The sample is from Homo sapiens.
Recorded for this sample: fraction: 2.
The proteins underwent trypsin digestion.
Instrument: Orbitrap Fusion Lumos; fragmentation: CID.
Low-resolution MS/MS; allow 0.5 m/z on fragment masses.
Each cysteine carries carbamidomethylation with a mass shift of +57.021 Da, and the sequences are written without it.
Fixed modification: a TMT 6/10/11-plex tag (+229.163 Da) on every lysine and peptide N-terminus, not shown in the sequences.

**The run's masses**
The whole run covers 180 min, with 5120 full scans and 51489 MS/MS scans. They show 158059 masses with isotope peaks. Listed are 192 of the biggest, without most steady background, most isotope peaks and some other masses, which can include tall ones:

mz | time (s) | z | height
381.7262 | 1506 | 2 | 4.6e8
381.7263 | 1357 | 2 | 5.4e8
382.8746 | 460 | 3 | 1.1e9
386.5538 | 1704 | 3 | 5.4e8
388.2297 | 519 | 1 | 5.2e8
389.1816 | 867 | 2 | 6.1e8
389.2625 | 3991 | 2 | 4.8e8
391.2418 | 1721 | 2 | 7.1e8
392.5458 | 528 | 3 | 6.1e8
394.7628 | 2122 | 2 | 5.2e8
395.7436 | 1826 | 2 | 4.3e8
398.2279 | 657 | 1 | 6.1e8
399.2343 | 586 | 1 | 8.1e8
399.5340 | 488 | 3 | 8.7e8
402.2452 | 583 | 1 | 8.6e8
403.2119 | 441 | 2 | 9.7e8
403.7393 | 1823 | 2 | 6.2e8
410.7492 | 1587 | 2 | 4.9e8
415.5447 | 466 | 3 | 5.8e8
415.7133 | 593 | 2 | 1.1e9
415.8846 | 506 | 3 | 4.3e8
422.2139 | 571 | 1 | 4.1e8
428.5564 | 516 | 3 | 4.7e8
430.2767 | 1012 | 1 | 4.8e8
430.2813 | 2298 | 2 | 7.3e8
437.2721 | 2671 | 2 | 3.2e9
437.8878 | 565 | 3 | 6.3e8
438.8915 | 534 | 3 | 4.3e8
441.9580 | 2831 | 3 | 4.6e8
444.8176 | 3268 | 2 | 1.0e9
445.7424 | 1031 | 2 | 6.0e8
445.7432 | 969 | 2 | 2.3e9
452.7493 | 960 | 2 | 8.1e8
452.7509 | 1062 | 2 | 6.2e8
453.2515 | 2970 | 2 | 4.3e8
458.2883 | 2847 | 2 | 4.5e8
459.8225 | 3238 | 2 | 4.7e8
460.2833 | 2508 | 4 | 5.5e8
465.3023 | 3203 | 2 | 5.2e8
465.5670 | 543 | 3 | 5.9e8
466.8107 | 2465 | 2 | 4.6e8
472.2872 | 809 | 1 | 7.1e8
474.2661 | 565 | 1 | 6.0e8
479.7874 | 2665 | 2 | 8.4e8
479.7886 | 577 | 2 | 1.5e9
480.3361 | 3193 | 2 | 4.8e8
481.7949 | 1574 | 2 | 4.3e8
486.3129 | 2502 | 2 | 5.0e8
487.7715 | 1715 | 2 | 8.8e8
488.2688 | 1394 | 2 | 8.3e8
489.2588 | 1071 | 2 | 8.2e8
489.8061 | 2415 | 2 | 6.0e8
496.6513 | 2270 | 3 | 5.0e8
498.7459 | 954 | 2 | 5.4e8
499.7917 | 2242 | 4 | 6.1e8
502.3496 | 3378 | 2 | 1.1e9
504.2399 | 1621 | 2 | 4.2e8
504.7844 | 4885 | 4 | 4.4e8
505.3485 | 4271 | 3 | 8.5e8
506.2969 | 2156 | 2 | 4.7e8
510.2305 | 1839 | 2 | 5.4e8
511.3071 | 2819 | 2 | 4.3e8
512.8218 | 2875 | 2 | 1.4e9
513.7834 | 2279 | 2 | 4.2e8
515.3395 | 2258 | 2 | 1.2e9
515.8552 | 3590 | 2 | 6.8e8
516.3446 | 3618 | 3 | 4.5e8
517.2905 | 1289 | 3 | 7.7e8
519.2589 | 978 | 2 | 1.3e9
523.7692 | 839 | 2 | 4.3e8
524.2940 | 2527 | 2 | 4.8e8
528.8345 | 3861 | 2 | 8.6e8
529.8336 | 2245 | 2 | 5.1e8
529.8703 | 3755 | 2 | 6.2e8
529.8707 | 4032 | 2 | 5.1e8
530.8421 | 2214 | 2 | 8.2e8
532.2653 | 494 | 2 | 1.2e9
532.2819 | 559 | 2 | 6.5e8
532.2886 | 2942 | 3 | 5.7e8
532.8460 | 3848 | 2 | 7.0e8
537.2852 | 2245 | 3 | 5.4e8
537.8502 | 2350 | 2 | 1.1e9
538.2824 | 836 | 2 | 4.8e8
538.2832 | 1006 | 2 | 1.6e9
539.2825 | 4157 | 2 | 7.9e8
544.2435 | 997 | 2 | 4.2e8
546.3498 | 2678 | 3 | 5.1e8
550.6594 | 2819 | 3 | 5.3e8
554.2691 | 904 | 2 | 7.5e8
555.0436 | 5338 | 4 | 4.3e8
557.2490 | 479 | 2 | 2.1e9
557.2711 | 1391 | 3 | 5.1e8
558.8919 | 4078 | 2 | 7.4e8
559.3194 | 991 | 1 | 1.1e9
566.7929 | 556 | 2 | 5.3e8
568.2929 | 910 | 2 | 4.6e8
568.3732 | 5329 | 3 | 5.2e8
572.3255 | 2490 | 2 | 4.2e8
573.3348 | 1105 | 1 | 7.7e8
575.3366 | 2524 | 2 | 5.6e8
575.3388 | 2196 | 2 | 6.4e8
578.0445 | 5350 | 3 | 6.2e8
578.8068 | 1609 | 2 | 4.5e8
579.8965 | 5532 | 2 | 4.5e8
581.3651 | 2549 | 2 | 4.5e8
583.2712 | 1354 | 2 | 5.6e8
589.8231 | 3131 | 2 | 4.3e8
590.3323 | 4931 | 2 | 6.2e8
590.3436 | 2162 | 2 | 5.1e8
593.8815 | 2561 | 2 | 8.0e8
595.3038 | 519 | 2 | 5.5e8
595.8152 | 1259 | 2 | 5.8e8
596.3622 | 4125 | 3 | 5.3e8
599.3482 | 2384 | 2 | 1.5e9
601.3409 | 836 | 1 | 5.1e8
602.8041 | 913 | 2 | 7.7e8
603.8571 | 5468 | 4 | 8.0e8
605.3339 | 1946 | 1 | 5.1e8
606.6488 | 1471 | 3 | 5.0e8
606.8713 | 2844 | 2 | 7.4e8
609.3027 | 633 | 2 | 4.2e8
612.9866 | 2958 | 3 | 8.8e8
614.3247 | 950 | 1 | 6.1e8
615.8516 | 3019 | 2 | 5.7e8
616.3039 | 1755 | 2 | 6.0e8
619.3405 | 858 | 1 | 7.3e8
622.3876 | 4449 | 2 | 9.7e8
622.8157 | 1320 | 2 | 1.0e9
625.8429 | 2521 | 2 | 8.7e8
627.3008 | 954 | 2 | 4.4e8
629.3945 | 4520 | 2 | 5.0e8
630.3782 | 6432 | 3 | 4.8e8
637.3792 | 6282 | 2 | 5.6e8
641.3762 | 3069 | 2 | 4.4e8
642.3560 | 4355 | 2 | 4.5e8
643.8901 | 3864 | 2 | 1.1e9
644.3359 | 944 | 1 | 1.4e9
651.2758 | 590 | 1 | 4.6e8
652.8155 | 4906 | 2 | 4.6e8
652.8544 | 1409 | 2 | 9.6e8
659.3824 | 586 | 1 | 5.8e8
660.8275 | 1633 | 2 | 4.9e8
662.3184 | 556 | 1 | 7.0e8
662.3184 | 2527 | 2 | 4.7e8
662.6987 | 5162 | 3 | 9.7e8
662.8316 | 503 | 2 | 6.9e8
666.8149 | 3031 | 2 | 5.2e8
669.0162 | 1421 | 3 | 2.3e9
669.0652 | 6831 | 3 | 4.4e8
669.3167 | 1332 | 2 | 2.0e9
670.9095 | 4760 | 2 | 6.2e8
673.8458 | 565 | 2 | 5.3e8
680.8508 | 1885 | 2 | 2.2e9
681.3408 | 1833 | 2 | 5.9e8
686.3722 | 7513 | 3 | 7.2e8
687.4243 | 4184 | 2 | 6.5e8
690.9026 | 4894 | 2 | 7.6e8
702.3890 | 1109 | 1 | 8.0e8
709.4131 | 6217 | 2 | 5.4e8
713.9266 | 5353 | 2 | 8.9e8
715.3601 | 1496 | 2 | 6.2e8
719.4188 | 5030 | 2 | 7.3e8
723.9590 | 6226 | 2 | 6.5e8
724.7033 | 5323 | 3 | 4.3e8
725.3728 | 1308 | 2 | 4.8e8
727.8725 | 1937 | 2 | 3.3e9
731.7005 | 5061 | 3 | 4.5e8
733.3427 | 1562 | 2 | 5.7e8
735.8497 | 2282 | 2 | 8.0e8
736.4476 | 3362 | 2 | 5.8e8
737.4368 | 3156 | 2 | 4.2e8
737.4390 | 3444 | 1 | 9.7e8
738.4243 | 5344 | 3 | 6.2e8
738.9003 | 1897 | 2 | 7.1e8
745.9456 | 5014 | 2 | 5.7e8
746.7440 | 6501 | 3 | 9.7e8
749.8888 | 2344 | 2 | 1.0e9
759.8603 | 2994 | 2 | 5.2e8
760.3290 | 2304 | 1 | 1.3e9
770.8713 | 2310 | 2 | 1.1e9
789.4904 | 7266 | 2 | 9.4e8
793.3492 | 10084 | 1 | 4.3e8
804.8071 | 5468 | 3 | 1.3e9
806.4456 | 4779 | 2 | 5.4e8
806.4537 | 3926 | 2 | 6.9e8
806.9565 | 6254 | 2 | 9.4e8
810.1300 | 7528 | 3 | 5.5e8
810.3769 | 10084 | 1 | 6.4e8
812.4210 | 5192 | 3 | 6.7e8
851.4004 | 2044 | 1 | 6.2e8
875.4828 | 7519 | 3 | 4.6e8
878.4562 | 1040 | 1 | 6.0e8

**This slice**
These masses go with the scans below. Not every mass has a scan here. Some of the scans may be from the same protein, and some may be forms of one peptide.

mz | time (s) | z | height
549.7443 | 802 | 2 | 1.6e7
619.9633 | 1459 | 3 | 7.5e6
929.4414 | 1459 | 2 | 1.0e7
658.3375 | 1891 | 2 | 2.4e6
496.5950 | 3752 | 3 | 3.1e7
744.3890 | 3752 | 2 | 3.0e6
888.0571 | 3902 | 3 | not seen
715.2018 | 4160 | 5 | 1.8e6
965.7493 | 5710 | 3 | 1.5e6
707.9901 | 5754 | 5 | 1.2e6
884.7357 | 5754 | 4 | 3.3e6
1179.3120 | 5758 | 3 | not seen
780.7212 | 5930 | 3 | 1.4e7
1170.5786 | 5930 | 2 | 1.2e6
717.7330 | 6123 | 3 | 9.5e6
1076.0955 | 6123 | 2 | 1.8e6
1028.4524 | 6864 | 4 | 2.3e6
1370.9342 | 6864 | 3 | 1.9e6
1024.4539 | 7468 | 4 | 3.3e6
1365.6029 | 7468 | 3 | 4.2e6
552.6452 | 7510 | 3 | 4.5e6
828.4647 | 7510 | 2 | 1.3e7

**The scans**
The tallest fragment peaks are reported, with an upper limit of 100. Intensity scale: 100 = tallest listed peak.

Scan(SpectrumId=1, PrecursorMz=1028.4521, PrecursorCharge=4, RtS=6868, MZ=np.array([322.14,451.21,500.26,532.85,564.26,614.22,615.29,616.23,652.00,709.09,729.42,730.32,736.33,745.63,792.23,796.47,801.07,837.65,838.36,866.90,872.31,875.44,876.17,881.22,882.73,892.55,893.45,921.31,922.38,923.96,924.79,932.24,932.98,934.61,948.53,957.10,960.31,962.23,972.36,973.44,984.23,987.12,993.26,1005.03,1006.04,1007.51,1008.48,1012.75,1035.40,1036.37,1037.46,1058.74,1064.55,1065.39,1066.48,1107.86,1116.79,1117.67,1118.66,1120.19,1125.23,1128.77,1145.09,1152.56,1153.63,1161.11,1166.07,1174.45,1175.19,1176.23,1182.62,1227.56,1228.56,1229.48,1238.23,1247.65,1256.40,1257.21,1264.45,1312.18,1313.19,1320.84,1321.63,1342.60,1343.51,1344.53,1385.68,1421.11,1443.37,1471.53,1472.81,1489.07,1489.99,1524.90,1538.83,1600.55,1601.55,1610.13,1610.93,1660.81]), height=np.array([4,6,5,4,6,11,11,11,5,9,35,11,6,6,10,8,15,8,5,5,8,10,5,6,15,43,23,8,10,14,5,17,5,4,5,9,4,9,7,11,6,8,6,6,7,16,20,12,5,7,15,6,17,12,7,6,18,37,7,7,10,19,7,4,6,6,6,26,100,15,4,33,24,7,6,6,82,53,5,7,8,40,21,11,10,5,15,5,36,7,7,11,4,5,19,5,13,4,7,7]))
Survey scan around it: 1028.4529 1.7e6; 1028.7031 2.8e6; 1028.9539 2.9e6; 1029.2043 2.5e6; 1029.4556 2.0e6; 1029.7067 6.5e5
Peaks accounted for: 1256.40 -> y20^2 | 892.55 -> b5 | 1320.84 -> y21^2 | 729.42 -> b4 | 1227.56 -> b8 | 1174.45 -> y19^2 | 1228.56 -> b8 13C | 893.45 -> b5 13C | 1064.55 -> b7 | 932.24 -> y15^2 | 1007.51 -> b6 | 1037.46 -> y17^2 | 801.07 -> b11^2 | 1065.39 -> b7 13C | 1342.60 -> b9 | 730.32 -> b4 13C | 1489.07 -> b22^2 | 1343.51 -> b9 13C | 1125.23 -> b16^2 | 875.44 -> b5-NH3 or y14^2 | 962.23 -> y23^3 | 921.31 -> y7 | 1471.53 -> b10 | 1036.37 -> y8 | 564.26 -> y4 | 1610.13 -> y26^2 | 322.14 -> y2
Top hit: EEQLYDGYDEEYDCPILDEDRVVDELDNQM[Oxidation]R - 0.99
From: Adenylate kinase isoenzyme 6 (AK6, Q9Y3D8)

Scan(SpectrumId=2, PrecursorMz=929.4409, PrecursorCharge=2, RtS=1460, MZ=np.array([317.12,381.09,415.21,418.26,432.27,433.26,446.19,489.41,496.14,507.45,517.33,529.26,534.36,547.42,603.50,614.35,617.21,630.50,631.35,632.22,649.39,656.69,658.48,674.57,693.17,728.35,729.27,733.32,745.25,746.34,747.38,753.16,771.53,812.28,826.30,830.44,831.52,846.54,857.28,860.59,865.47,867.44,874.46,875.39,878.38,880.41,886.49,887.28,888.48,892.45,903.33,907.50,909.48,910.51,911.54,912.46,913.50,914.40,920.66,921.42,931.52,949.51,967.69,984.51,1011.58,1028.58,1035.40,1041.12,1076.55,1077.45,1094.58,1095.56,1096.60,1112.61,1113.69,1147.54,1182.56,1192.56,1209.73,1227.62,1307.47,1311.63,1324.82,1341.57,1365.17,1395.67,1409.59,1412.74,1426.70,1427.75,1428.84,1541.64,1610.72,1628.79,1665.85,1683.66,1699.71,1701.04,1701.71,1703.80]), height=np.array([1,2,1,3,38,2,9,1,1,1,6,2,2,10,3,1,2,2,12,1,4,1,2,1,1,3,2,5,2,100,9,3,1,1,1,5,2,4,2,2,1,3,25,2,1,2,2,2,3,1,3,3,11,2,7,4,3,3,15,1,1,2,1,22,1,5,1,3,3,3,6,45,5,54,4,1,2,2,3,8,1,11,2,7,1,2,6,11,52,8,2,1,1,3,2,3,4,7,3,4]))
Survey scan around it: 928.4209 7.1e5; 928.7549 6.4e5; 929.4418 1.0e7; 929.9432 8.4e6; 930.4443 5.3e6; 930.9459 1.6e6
Peaks accounted for: 746.34 -> b5 | 1112.61 -> y11 | 1426.70 -> b12 | 1095.56 -> y11-NH3 | 432.27 -> y4 | 874.46 -> b6 | 984.51 -> y10 | 920.66 -> precursor-H2O^2 | 631.35 -> b4 | 909.48 -> y9-H2O | 1412.74 -> y14 | 1311.63 -> b11 | 547.42 -> y5 | 747.38 -> b5 13C | 446.19 -> b2 | 1427.75 -> b12 13C | 1227.62 -> y12 | 1341.57 -> y13 | 1409.59 -> b12-NH3 | 517.33 -> b3 | 1094.58 -> y11-H2O | 1028.58 -> b8 | 733.32 -> y7 | 1096.60 -> y11-NH3 13C | 830.44 -> y8 | 846.54 -> a6 | 1113.69 -> y11 13C | 1209.73 -> y12-H2O | 914.40 -> b7-NH3 | 728.35 -> b5-H2O | 1683.66 -> b15 | 603.50 -> a4 | 418.26 -> a2 | 1182.56 -> b10 | 433.26 -> y4 13C | 875.39 -> b6 13C | 831.52 -> y8 13C | 632.22 -> b4 13C
Top hit: SEANDQGPPGEDGVTR - 0.99
From: Thioredoxin-related transmembrane protein 4 (TMX4, Q9H1E5)

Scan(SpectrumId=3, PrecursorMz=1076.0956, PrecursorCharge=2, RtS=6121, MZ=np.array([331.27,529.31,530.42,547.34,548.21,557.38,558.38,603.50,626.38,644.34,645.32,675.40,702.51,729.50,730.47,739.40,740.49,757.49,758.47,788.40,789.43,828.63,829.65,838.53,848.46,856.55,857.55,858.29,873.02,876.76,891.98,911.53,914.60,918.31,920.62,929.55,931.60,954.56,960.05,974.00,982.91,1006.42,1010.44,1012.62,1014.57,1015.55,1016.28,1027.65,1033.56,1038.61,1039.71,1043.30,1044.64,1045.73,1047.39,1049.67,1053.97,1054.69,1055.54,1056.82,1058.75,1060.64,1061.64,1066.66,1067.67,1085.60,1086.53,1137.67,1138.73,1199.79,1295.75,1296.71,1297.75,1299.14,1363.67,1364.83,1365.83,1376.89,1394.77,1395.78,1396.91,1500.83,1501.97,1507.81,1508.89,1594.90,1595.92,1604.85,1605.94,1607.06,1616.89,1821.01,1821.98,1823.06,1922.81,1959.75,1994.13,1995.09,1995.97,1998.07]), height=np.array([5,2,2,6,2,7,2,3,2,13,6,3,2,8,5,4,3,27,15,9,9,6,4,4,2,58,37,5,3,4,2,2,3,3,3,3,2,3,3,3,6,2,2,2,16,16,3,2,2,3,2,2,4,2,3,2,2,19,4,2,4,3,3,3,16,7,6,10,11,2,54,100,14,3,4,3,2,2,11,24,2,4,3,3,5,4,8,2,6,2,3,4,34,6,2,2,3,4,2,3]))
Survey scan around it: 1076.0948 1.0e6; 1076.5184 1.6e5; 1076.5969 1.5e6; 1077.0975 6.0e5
Peaks accounted for: 856.55 -> b6 | 1295.75 -> y12 | 857.55 -> b6 13C | 757.49 -> b5 | 1014.57 -> y9 | 758.47 -> b5 13C | 644.34 -> b4 | 1394.77 -> y13 | 1137.67 -> b9 | 789.43 -> y15-H2O^2 or y15-NH3^2 | 788.40 -> y7 | 729.50 -> a5 | 1085.60 -> y10 | 557.38 -> b3 | 645.32 -> b4 13C | 547.34 -> y5 | 828.63 -> a6 | 331.27 -> b1 | 1821.01 -> y17 | 1363.67 -> b11 | 739.40 -> b5-H2O | 838.53 -> b6-H2O | 1594.90 -> y15 | 1364.83 -> b11 13C | 1066.66 -> b8 | 1038.61 -> a8 | 1507.81 -> y14 | 675.40 -> y6 | 548.21 -> y5 13C | 1376.89 -> y13-H2O | 558.38 -> b3 13C | 626.38 -> b4-H2O | 1604.85 -> b13
Top hit: TPESIVPIAPELQPSTSR - 0.99
From: Mediator of DNA damage checkpoint protein 1 (MDC1, Q14676)

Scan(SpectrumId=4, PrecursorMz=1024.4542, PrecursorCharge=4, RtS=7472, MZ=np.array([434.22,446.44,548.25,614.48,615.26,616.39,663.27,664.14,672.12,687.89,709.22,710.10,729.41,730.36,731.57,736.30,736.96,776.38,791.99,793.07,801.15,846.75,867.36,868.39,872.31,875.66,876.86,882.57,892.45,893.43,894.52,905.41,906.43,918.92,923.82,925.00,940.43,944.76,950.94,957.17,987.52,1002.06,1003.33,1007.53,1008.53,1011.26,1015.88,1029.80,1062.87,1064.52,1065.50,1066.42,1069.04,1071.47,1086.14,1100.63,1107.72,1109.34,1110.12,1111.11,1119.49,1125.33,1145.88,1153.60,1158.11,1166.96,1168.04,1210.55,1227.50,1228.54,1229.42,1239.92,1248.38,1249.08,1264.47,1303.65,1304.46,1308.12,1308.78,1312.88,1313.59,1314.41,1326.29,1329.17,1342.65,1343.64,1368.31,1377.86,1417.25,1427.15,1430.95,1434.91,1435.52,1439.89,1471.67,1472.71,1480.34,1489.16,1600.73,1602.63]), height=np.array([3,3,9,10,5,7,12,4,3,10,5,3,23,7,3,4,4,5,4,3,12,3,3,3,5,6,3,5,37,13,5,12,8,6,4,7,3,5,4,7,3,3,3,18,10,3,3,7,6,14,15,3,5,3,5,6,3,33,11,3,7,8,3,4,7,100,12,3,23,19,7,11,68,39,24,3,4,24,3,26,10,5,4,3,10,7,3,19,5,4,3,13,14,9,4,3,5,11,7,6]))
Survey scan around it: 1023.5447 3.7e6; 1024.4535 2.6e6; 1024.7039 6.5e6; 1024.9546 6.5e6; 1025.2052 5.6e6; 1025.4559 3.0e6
Against scan 1, this peptide measures about 15.99 Da lighter. Recurring here: scan 1's b4, b5, b6, b7, b8, b9 and b16^2. Moved by the same mass, divided by the ion's charge: scan 1's y4 to 548.25, y7 to 905.41, y20^2 to 1248.38, y21^2 to 1312.88.
Peaks accounted for: 1166.96 -> y19^2 | 1248.38 -> y20^2 | 892.45 -> b5 | 1109.34 -> y18^2 | 1312.88 -> y21^2 | 729.41 -> b4 | 1227.50 -> b8 | 1228.54 -> b8 13C | 1007.53 -> b6 | 1064.52 -> b7 | 1434.91 -> y23^2 | 893.43 -> b5 13C | 905.41 -> y7 | 663.27 -> y5 | 1008.53 -> b6 13C | 1342.65 -> b9 | 687.89 -> y11^2 | 614.48 -> b8^2 | 548.25 -> y4 | 1125.33 -> b16^2 | 906.43 -> y7 13C | 730.36 -> b4 13C | 1119.49 -> y9 | 1343.64 -> b9 13C | 616.39 -> b3 | 776.38 -> y6 | 664.14 -> y5 13C | 434.22 -> y3 | 1210.55 -> b8-NH3
Top hit: EEQLYDGYDEEYDCPILDEDRVVDELDNQMR - 0.99
From: Adenylate kinase isoenzyme 6 (AK6, Q9Y3D8)

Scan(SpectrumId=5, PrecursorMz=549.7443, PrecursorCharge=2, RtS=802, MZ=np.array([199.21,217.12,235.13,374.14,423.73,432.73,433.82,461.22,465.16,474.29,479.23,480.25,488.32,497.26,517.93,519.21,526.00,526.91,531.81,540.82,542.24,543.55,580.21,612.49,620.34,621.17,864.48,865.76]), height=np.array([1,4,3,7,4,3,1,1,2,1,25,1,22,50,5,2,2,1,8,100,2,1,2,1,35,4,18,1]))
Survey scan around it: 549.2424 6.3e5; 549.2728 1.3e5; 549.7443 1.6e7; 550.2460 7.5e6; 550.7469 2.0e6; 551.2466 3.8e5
Peaks accounted for: 540.82 -> precursor-H2O^2 | 620.34 -> b4 | 479.23 -> y4 | 864.48 -> b6 | 217.12 -> y2-H2O | 621.17 -> b4 13C | 235.13 -> y2 | 580.21 -> y5 | 519.21 -> b3 | 461.22 -> y4-H2O | 480.25 -> y4 13C
Top hit: SSDTPM[Oxidation]ES - 0.90
From: Periodic tryptophan protein 1 homolog (PWP1, Q13610)

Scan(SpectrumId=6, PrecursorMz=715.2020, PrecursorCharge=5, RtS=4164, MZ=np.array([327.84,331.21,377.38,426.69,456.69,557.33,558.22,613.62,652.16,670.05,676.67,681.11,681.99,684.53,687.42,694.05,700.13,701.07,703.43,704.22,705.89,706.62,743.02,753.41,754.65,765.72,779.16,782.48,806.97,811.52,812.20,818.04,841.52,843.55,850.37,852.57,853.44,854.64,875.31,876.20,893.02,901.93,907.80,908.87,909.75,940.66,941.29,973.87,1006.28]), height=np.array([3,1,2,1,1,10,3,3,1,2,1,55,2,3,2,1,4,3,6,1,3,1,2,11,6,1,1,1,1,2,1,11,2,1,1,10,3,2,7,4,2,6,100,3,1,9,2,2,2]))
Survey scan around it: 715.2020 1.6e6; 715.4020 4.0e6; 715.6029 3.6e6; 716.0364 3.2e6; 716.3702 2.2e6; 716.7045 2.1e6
Peaks accounted for: 907.80 -> y23^3 | 753.41 -> b5 | 818.04 -> y20^3 | 852.57 -> b6 | 557.33 -> b3 | 940.66 -> y24^3 | 875.31 -> y22^3 | 853.44 -> b6 13C | 684.53 -> y10^2 | 558.22 -> b3 13C
Top hit: TPEPVVPTAPELRPSTSTDRPVTPKPTSR - 0.90
From: Mediator of DNA damage checkpoint protein 1 (MDC1, Q14676)

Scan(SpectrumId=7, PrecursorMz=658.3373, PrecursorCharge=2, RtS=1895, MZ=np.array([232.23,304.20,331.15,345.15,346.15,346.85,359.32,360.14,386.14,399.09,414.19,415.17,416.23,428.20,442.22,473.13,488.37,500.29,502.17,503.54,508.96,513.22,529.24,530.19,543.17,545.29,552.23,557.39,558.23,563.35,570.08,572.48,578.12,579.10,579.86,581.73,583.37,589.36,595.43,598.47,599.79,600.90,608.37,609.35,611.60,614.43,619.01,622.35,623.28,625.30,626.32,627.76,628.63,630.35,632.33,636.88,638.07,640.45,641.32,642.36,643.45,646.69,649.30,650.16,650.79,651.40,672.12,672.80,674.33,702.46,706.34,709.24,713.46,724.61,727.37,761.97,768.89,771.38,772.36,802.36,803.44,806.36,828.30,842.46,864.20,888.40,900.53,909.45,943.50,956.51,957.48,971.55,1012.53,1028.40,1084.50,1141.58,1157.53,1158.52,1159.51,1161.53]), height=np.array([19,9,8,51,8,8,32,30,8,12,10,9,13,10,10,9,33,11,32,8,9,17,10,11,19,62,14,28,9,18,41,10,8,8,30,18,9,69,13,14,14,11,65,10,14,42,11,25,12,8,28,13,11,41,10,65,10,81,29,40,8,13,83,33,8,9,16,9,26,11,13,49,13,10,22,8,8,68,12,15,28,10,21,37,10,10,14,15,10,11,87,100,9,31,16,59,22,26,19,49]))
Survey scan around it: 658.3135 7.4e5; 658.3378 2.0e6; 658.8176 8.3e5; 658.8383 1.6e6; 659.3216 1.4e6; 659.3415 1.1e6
Peaks accounted for: 971.55 -> b7 | 957.48 -> y9 | 649.30 -> precursor-H2O^2 | 771.38 -> b5 | 545.29 -> y5 | 1141.58 -> b9 | 345.15 -> y3 | 642.36 -> b4 | 842.46 -> b6 | 359.32 -> b1 | 1028.40 -> b8 | 803.44 -> y7 | 674.33 -> y6 | 513.22 -> b3 | 900.53 -> y8 | 416.23 -> b2 | 772.36 -> b5 13C | 643.45 -> b4 13C | 331.15 -> a1
Top hit: EGPEEAEGLR - 0.99
From: Tyrosine-protein phosphatase non-receptor type 21 (PTPN21, Q16825)

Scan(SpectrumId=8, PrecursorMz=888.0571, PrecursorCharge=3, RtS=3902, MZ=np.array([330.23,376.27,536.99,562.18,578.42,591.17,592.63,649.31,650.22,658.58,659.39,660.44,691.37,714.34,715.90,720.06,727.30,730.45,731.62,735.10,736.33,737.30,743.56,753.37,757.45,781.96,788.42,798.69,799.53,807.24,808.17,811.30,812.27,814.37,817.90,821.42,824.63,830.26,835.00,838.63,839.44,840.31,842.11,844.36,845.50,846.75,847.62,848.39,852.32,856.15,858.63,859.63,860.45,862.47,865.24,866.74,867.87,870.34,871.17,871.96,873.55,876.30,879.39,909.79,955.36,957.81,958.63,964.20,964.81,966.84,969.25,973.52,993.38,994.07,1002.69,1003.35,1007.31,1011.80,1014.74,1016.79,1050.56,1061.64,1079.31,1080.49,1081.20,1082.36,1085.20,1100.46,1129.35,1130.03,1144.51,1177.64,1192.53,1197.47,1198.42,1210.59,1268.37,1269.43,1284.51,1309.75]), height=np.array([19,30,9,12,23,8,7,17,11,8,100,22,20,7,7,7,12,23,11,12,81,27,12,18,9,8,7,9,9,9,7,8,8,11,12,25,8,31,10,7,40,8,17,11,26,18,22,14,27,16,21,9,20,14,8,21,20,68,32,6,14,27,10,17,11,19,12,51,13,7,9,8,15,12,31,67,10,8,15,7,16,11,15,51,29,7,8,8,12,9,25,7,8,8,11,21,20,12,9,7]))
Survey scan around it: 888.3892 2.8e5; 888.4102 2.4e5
Peaks accounted for: 659.39 -> y3 | 736.33 -> b5 | 964.20 -> y15^2 | 1002.69 -> b17^2 | 376.27 -> y1 | 737.30 -> b5 13C | 845.50 -> y5 | 730.45 -> y4 | 660.44 -> y3 13C | 330.23 -> y3^2 | 649.31 -> b4 | 1050.56 -> b8 | 862.47 -> a7 | 727.30 -> y11^2 | 743.56 -> b12^2 | 731.62 -> y4 13C | 973.52 -> y6 | 1192.53 -> b9-H2O | 966.84 -> b16^2 | 1177.64 -> y8
Top hit: TCSASPGCCGSMM[Oxidation]GQDAPWK - 0.80; TCSASPGCCGSM[Oxidation]MGQDAPWK - 0.15
Same sequence; the site is what is uncertain.
From: Inositol-tetrakisphosphate 1-kinase (ITPK1, Q13572)

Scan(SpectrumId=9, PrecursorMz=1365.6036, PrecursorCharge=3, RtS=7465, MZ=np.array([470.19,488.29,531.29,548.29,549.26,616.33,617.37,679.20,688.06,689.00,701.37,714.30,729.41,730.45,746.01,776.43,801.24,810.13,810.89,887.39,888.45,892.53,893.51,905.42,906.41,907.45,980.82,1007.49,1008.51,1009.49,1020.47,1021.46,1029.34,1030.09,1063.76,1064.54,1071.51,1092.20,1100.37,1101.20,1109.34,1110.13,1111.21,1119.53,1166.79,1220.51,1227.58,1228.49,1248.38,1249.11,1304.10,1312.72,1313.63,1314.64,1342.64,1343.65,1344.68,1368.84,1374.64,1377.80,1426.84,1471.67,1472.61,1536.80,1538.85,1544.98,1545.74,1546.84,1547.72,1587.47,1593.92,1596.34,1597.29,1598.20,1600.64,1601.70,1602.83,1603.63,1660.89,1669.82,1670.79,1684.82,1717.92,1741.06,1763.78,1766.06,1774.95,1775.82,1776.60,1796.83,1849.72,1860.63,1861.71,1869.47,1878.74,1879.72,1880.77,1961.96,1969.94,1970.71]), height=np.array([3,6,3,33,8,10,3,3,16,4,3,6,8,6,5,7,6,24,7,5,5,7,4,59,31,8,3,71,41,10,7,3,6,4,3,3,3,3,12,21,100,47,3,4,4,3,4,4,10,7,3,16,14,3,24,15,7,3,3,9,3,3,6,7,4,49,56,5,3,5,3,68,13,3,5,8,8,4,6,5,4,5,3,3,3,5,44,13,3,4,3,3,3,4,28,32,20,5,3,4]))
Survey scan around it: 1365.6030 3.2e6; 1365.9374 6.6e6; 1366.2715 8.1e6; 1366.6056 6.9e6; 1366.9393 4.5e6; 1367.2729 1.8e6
The same neutral mass as scan 4, in a different charge state and at about the same time. Shared peaks include scan 4's y4, y6, y7, y9, y11^2, y18^2, y20^2 and y21^2.
Peaks accounted for: 1109.34 -> y18^2 | 1007.49 -> b6 | 905.42 -> y7 | 1544.98 -> y25^2 | 1008.51 -> b6 13C | 548.29 -> y4 | 1879.72 -> b13 13C | 906.41 -> y7 13C | 1878.74 -> b13 | 810.13 -> y13^2 | 1342.64 -> b9 | 688.06 -> y11^2 | 1312.72 -> y21^2 | 1343.65 -> b9 13C | 1100.37 -> y18-H2O^2 or y18-NH3^2 | 1248.38 -> y20^2 | 616.33 -> b3 | 729.41 -> b4 | 1602.83 -> y13-NH3 13C | 1601.70 -> y13-NH3 | 549.26 -> y4 13C | 892.53 -> b5 | 1020.47 -> y8 | 776.43 -> y6 | 488.29 -> b2 | 1600.64 -> b11 | 887.39 -> y7-H2O | 1227.58 -> b8 | 1119.53 -> y9 | 1228.49 -> b8 13C | 893.51 -> b5 13C | 1374.64 -> y11 | 1064.54 -> b7 | 617.37 -> b3 13C | 1021.46 -> y8 13C | 1763.78 -> b12 | 701.37 -> a4
Top hit: EEQLYDGYDEEYDCPILDEDRVVDELDNQMR - 0.99
From: Adenylate kinase isoenzyme 6 (AK6, Q9Y3D8)

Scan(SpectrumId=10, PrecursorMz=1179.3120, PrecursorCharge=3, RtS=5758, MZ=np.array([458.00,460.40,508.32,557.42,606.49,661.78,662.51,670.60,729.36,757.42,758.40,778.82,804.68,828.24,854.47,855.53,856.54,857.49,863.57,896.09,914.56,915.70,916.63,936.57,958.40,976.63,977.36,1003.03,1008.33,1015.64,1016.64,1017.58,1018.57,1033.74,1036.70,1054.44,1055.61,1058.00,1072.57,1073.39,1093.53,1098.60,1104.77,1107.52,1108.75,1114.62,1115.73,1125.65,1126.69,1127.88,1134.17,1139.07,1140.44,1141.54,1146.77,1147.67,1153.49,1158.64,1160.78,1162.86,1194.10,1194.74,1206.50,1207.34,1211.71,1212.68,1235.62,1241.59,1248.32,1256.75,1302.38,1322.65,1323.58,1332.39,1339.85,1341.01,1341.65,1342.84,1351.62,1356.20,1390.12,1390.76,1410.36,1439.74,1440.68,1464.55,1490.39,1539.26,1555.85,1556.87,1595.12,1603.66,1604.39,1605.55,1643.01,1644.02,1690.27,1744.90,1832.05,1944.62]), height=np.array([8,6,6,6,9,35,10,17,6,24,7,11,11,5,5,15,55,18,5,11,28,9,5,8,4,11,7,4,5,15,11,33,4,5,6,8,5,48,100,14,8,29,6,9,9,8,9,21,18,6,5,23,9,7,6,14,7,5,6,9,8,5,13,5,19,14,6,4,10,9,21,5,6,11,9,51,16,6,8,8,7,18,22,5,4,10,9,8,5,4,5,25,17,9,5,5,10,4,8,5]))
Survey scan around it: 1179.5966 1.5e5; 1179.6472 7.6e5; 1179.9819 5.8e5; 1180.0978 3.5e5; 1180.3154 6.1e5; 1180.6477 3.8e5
Peaks accounted for: 856.54 -> b6 | 1341.01 -> y23^2 | 914.56 -> y6 | 1603.66 -> y28^2 | 757.42 -> b5 | 1125.65 -> b9 | 1211.71 -> y9 | 1126.69 -> b9 13C | 857.49 -> b6 13C | 670.60 -> y10^2 | 1015.64 -> y7 | 1212.68 -> y9 13C | 1206.50 -> y20^2 | 1016.64 -> y7 13C | 804.68 -> y20^3 | 1339.85 -> y10 | 1490.39 -> y26^2 | 606.49 -> y9^2 | 915.70 -> y6 13C | 458.00 -> y6^2 | 1093.53 -> y18^2 | 1114.62 -> y8 | 758.40 -> b5 13C | 460.40 -> y4 | 557.42 -> b3 | 508.32 -> y7^2 | 1644.02 -> y13 13C | 1555.85 -> y12 | 1439.74 -> y25^2 | 863.57 -> y14-H2O^2 | 1643.01 -> y13 | 1556.87 -> y12 13C | 1241.59 -> y21^2
Top hit: TPETVVPTAPELQISTSTDQPVTPKPTSR - 0.99
From: Mediator of DNA damage checkpoint protein 1 (MDC1, Q14676)

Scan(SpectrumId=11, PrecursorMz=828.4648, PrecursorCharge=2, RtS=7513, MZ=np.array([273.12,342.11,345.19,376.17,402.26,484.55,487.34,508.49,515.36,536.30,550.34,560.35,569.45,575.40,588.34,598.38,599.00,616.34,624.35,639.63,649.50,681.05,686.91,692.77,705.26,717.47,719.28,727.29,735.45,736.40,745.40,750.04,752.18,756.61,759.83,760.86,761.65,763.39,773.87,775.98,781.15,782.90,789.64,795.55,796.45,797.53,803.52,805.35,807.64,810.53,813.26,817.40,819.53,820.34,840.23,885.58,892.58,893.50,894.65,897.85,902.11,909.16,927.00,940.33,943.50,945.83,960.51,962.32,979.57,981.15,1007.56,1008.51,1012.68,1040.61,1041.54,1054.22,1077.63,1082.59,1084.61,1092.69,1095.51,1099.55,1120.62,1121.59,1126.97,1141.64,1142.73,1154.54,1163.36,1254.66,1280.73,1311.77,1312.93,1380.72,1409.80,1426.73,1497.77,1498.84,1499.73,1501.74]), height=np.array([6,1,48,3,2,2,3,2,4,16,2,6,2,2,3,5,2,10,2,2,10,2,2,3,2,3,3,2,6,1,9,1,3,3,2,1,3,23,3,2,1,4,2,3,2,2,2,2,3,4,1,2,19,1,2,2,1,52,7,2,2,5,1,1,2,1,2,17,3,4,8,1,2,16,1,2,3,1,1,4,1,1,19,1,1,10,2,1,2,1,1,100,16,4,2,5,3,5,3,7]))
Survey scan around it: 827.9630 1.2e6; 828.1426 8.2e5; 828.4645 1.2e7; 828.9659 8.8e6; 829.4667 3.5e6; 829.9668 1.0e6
Peaks accounted for: 1311.77 -> y9 | 893.50 -> y5 | 345.19 -> b1 | 763.39 -> b5 | 819.53 -> precursor-H2O^2 | 1120.62 -> b8 | 1040.61 -> y6 | 1312.93 -> y9 13C | 536.30 -> y2 | 1141.64 -> y7 | 616.34 -> b4 | 649.50 -> y3 | 745.40 -> b5-H2O | 1007.56 -> b7 | 894.65 -> y5 13C | 735.45 -> a5 | 598.38 -> b4-H2O | 1092.69 -> a8 | 515.36 -> b3 | 487.34 -> a3 | 588.34 -> a4 | 979.57 -> a7 | 376.17 -> y1 | 1142.73 -> y7 13C | 1041.54 -> y6 13C | 1008.51 -> b7 13C | 1121.59 -> b8 13C
Top hit: N[Deamidated]GLTFPFICK - 0.99
From: Inositol-tetrakisphosphate 1-kinase (ITPK1, Q13572)

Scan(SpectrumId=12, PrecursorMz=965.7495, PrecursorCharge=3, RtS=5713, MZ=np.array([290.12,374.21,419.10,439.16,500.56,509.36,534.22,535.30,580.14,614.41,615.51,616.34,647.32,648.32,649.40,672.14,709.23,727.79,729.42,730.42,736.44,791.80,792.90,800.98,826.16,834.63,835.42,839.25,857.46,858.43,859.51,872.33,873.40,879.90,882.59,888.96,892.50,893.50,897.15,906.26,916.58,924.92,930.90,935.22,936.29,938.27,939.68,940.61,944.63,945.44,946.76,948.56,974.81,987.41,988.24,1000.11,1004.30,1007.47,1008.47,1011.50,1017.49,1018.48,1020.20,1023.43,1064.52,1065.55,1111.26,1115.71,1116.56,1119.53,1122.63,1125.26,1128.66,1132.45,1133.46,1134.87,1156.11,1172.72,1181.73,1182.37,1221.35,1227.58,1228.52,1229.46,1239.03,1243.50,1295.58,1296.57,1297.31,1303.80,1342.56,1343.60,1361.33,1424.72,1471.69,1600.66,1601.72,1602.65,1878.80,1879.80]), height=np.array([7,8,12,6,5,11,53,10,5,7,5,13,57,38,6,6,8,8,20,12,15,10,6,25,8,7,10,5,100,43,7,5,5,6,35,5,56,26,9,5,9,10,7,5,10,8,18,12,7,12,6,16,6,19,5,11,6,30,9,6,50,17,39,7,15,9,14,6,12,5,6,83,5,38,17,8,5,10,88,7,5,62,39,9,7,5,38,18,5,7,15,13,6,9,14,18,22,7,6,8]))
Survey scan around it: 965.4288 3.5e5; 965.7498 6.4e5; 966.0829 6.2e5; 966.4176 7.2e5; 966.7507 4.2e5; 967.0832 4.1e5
Compared with scan 4, this peptide measures about 1199.56 Da lighter. The peaks in common include scan 4's b3, b4, b5, b6, b7, b8, b9 and b16^2. Moved by the same mass, divided by the ion's charge: scan 4's y18^2 to 509.36 (y8^2 here).
Peaks accounted for: 857.46 -> y7 | 1181.73 -> b17^2 | 1125.26 -> b16^2 | 1227.58 -> b8 | 647.32 -> y5 | 892.50 -> b5 | 534.22 -> y4 | 1017.49 -> y8 | 858.43 -> y7 13C | 1020.20 -> b14^2 | 1228.52 -> b8 13C | 1132.45 -> y9 | 1295.58 -> y10 | 882.59 -> b12^2 | 1007.47 -> b6 | 893.50 -> b5 13C | 800.98 -> b11^2 | 1601.72 -> b11 13C | 729.42 -> b4 | 1600.66 -> b11 | 1296.57 -> y10 13C | 1133.46 -> y9 13C | 1018.48 -> y8 13C | 736.44 -> b10^2 | 1342.56 -> b9 | 1064.52 -> b7 | 1471.69 -> b10 | 1343.60 -> b9 13C | 616.34 -> b3 | 730.42 -> b4 13C | 419.10 -> y3 | 509.36 -> y8^2 | 791.80 -> b11-H2O^2 | 535.30 -> y4 13C | 1172.72 -> b17-H2O^2 | 916.58 -> y14^2 | 1008.47 -> b6 13C | 1065.55 -> b7 13C | 1424.72 -> y11 | 1879.80 -> b13 13C | 1239.03 -> b18^2 | 930.90 -> b13-H2O^2 | 1303.80 -> b19^2 | 290.12 -> y2 | 1878.80 -> b13
Top hit: EEQLYDGYDEEYDCPILDEDR - 0.99
From: Adenylate kinase isoenzyme 6 (AK6, Q9Y3D8)

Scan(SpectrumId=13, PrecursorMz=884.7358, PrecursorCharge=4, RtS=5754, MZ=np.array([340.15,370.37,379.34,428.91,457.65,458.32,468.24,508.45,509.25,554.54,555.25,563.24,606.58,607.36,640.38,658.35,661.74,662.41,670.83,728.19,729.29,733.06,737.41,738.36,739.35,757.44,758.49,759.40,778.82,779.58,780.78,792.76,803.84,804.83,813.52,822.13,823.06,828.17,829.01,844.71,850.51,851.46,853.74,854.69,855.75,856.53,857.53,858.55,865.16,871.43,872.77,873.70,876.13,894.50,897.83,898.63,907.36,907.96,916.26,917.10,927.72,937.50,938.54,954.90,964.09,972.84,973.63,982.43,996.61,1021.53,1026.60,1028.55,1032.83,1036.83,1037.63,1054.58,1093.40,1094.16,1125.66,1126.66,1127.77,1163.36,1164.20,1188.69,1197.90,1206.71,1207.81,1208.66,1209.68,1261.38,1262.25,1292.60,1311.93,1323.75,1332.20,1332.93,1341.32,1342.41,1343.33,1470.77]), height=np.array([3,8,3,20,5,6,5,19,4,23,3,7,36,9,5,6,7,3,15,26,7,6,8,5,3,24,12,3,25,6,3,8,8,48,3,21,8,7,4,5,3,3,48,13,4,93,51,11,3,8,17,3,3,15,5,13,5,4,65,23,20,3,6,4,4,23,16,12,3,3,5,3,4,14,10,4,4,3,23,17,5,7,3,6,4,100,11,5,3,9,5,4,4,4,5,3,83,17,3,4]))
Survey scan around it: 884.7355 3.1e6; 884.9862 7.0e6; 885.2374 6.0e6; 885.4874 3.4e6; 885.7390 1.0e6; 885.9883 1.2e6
The same neutral mass as scan 10, at another charge and at about the same time. Recurring here: scan 10's b5, b6, b9, y7^2, y9^2 and y20^3.
Peaks accounted for: 856.53 -> b6 | 916.26 -> y15^2 | 857.53 -> b6 13C | 853.74 -> b14^2 | 804.83 -> y20^3 | 606.58 -> y9^2 | 728.19 -> y11^2 | 778.82 -> y12^2 | 757.44 -> b5 | 972.84 -> y16^2 | 1125.66 -> b9 | 822.13 -> y13^2 | 428.91 -> b6^2 | 508.45 -> y7^2 | 872.77 -> y14^2 | 1126.66 -> b9 13C | 894.50 -> y23^3 | 1036.83 -> y17^2 | 758.49 -> b5 13C | 1261.38 -> b22^2 | 658.35 -> b4 | 640.38 -> b4-H2O | 1054.58 -> b8
Top hit: TPETVVPTAPELQISTSTDQPVTPKPTSR - 0.99
From: Mediator of DNA damage checkpoint protein 1 (MDC1, Q14676)

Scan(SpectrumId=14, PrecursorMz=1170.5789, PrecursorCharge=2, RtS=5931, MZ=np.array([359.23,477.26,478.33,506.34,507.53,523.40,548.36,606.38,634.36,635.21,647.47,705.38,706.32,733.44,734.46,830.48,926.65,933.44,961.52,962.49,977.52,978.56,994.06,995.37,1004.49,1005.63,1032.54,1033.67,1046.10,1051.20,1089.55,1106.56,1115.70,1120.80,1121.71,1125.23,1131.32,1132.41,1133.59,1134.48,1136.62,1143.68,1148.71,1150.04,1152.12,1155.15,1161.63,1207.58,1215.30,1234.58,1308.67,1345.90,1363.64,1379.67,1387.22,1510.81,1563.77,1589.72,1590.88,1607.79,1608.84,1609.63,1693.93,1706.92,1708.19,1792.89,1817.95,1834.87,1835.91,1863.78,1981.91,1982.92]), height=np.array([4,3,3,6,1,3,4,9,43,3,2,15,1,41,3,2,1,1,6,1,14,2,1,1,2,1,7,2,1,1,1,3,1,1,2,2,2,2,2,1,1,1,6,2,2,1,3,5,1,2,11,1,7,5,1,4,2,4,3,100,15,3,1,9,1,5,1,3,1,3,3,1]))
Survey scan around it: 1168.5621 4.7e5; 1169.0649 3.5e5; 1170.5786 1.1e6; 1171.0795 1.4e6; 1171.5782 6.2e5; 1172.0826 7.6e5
Peaks accounted for: 1607.79 -> y15 | 634.36 -> b3 | 733.44 -> b4 | 1608.84 -> y15 13C | 705.38 -> a4 | 977.52 -> y9 | 1308.67 -> y12 | 1706.92 -> y16 | 606.38 -> a3 | 1363.64 -> b10 | 1032.54 -> b7 | 506.34 -> b2 | 961.52 -> b6 | 1379.67 -> y13 | 1207.58 -> y11 | 1792.89 -> b14 | 1589.72 -> y15-H2O | 1510.81 -> y14 | 548.36 -> y5 | 359.23 -> b1 | 478.33 -> a2 | 1161.63 -> precursor-H2O^2 | 635.21 -> b3 13C | 1834.87 -> y17 | 734.46 -> b4 13C | 477.26 -> y4 | 1981.91 -> y18 | 1590.88 -> y15-H2O 13C | 1106.56 -> y10 | 647.47 -> y6 | 1133.59 -> b8 | 978.56 -> y9 13C | 1033.67 -> b7 13C | 962.49 -> b6 13C | 507.53 -> b2 13C | 1134.48 -> b8 13C | 1982.92 -> y18 13C
Top hit: EFQVPMATTEGCLVASTNR - 0.99
From: 3-hydroxy-3-methylglutaryl-coenzyme A reductase (HMGCR, P04035)

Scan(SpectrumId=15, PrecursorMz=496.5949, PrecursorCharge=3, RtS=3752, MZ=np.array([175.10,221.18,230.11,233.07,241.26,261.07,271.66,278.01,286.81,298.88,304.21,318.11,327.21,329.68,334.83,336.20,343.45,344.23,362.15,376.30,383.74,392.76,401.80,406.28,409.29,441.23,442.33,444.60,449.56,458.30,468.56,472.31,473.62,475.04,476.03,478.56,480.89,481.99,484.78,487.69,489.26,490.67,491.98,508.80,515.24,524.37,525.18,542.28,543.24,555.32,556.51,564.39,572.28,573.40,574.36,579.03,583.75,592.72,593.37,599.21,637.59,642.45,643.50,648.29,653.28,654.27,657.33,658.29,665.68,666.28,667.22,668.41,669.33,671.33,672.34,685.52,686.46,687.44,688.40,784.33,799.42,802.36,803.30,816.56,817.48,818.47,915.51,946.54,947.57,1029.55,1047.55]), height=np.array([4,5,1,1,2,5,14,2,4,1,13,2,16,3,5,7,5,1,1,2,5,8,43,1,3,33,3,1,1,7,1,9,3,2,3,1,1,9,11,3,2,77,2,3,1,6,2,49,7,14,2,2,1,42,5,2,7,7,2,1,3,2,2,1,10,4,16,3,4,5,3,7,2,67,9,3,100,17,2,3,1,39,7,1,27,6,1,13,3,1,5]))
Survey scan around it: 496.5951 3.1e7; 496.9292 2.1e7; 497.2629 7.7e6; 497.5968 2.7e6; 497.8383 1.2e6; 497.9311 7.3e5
Peaks accounted for: 686.46 -> b4 | 490.67 -> precursor-H2O^3 | 671.33 -> y5 | 542.28 -> y4 | 401.80 -> y6^2 | 573.40 -> b3 or y9^2 | 802.36 -> y6 | 441.23 -> y3 | 817.48 -> b5 | 687.44 -> b4 13C | 327.21 -> y5-H2O^2 | 657.33 -> b9^2 | 271.66 -> y4^2 | 555.32 -> b3-H2O | 304.21 -> y2 | 946.54 -> b6 | 653.28 -> y5-H2O | 472.31 -> b2 | 672.34 -> y5 13C | 336.20 -> y5^2 | 458.30 -> y7^2 | 803.30 -> y6 13C | 668.41 -> b4-H2O | 543.24 -> y4 13C | 818.47 -> b5 13C | 221.18 -> y3^2 | 1047.55 -> b7 | 175.10 -> y1 | 947.57 -> b6 13C | 409.29 -> b5^2 | 784.33 -> y6-H2O | 442.33 -> y3 13C | 508.80 -> y8^2 | 669.33 -> b4-H2O 13C | 556.51 -> b3-H2O 13C
Top hit: LETLMETHER - 0.99
From: 3-hydroxy-3-methylglutaryl-coenzyme A reductase (HMGCR, P04035)

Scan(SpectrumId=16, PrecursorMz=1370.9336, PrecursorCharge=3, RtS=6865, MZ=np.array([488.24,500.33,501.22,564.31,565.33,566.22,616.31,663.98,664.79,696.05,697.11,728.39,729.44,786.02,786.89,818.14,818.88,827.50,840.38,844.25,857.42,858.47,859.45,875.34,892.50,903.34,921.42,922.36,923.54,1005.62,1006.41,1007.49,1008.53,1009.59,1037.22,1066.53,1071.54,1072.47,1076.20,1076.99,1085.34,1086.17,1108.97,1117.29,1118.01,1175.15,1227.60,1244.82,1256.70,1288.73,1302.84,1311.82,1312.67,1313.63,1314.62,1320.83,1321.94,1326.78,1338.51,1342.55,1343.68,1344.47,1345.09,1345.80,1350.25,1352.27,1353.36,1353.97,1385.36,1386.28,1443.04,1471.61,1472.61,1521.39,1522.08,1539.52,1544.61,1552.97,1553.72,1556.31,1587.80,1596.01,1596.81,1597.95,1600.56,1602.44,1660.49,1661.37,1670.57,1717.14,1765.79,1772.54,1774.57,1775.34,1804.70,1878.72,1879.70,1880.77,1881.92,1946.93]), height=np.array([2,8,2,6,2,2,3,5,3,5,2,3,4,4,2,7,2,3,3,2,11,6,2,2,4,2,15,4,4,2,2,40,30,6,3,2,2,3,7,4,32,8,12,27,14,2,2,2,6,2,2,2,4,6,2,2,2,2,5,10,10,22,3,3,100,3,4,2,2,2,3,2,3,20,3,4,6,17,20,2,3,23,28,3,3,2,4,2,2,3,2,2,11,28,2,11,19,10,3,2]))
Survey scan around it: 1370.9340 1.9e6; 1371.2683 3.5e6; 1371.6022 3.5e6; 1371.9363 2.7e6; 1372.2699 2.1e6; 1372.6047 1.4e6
Same neutral mass as scan 1, in a different charge state and at about the same time. Shared peaks include scan 1's b5, b6, b8, b9, b10, y4, y7 and y17^2.
Peaks accounted for: 1007.49 -> b6 | 1008.53 -> b6 13C | 1117.29 -> y18^2 | 1596.01 -> b24^2 | 1552.97 -> y25^2 | 921.42 -> y7 | 1878.72 -> b13 | 1774.57 -> b27^2 | 1343.68 -> b9 13C | 1342.55 -> b9 | 564.31 -> y4 | 892.50 -> b5 | 922.36 -> y7 13C | 1660.49 -> b25^2 | 729.44 -> b4 | 1600.56 -> b11 | 616.31 -> b3 | 1037.22 -> y17^2 | 1472.61 -> b10 13C | 1471.61 -> b10 | 1227.60 -> b8 | 488.24 -> b2 | 565.33 -> y4 13C
Top hit: EEQLYDGYDEEYDCPILDEDRVVDELDNQM[Oxidation]R - 0.99
From: Adenylate kinase isoenzyme 6 (AK6, Q9Y3D8)

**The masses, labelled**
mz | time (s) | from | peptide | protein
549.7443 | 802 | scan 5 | SSDTPM[Oxidation]ES | PWP1
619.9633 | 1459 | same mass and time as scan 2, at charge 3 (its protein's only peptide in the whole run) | SEANDQGPPGEDGVTR | TMX4 (rests on one peptide)
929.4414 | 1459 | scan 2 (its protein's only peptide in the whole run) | SEANDQGPPGEDGVTR | TMX4 (rests on one peptide)
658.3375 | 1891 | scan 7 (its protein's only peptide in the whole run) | EGPEEAEGLR | PTPN21 (rests on one peptide)
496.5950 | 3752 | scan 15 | LETLMETHER | HMGCR
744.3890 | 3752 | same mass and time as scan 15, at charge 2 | LETLMETHER | HMGCR
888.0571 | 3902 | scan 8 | TCSASPGCCGSMM[Oxidation]GQDAPWK (site uncertain) | ITPK1
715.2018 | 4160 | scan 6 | TPEPVVPTAPELRPSTSTDRPVTPKPTSR | MDC1
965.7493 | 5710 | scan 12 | EEQLYDGYDEEYDCPILDEDR | AK6
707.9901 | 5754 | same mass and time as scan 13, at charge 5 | TPETVVPTAPELQISTSTDQPVTPKPTSR | MDC1
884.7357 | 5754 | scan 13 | TPETVVPTAPELQISTSTDQPVTPKPTSR | MDC1
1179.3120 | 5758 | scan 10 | TPETVVPTAPELQISTSTDQPVTPKPTSR | MDC1
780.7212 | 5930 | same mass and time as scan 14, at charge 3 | EFQVPMATTEGCLVASTNR | HMGCR
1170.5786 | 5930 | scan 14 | EFQVPMATTEGCLVASTNR | HMGCR
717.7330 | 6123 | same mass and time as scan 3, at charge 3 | TPESIVPIAPELQPSTSR | MDC1
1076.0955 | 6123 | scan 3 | TPESIVPIAPELQPSTSR | MDC1
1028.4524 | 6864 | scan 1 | EEQLYDGYDEEYDCPILDEDRVVDELDNQM[Oxidation]R | AK6
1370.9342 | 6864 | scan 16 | EEQLYDGYDEEYDCPILDEDRVVDELDNQM[Oxidation]R | AK6
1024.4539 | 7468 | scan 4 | EEQLYDGYDEEYDCPILDEDRVVDELDNQMR | AK6
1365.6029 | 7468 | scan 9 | EEQLYDGYDEEYDCPILDEDRVVDELDNQMR | AK6
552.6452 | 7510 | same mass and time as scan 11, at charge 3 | N[Deamidated]GLTFPFICK | ITPK1
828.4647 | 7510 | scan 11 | N[Deamidated]GLTFPFICK | ITPK1

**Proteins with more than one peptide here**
- Scans 1, 4, 9, 12 and 16: 2 peptides of Adenylate kinase isoenzyme 6 (AK6, Q9Y3D8). These scans cover residues 40-70 of its 172 residues.
- Scans 3, 6, 10 and 13: 3 peptides of Mediator of DNA damage checkpoint protein 1 (MDC1, Q14676). These scans cover residues 1280-1308, 1321-1349 and 1567-1584 of its 2089 residues.
- Scans 8 and 11: 2 peptides of Inositol-tetrakisphosphate 1-kinase (ITPK1, Q13572). These scans cover residues 148-157 and 354-373 of its 414 residues.
- Scans 14 and 15: 2 peptides of 3-hydroxy-3-methylglutaryl-coenzyme A reductase (HMGCR, P04035). These scans cover residues 481-490 and 550-568 of its 888 residues.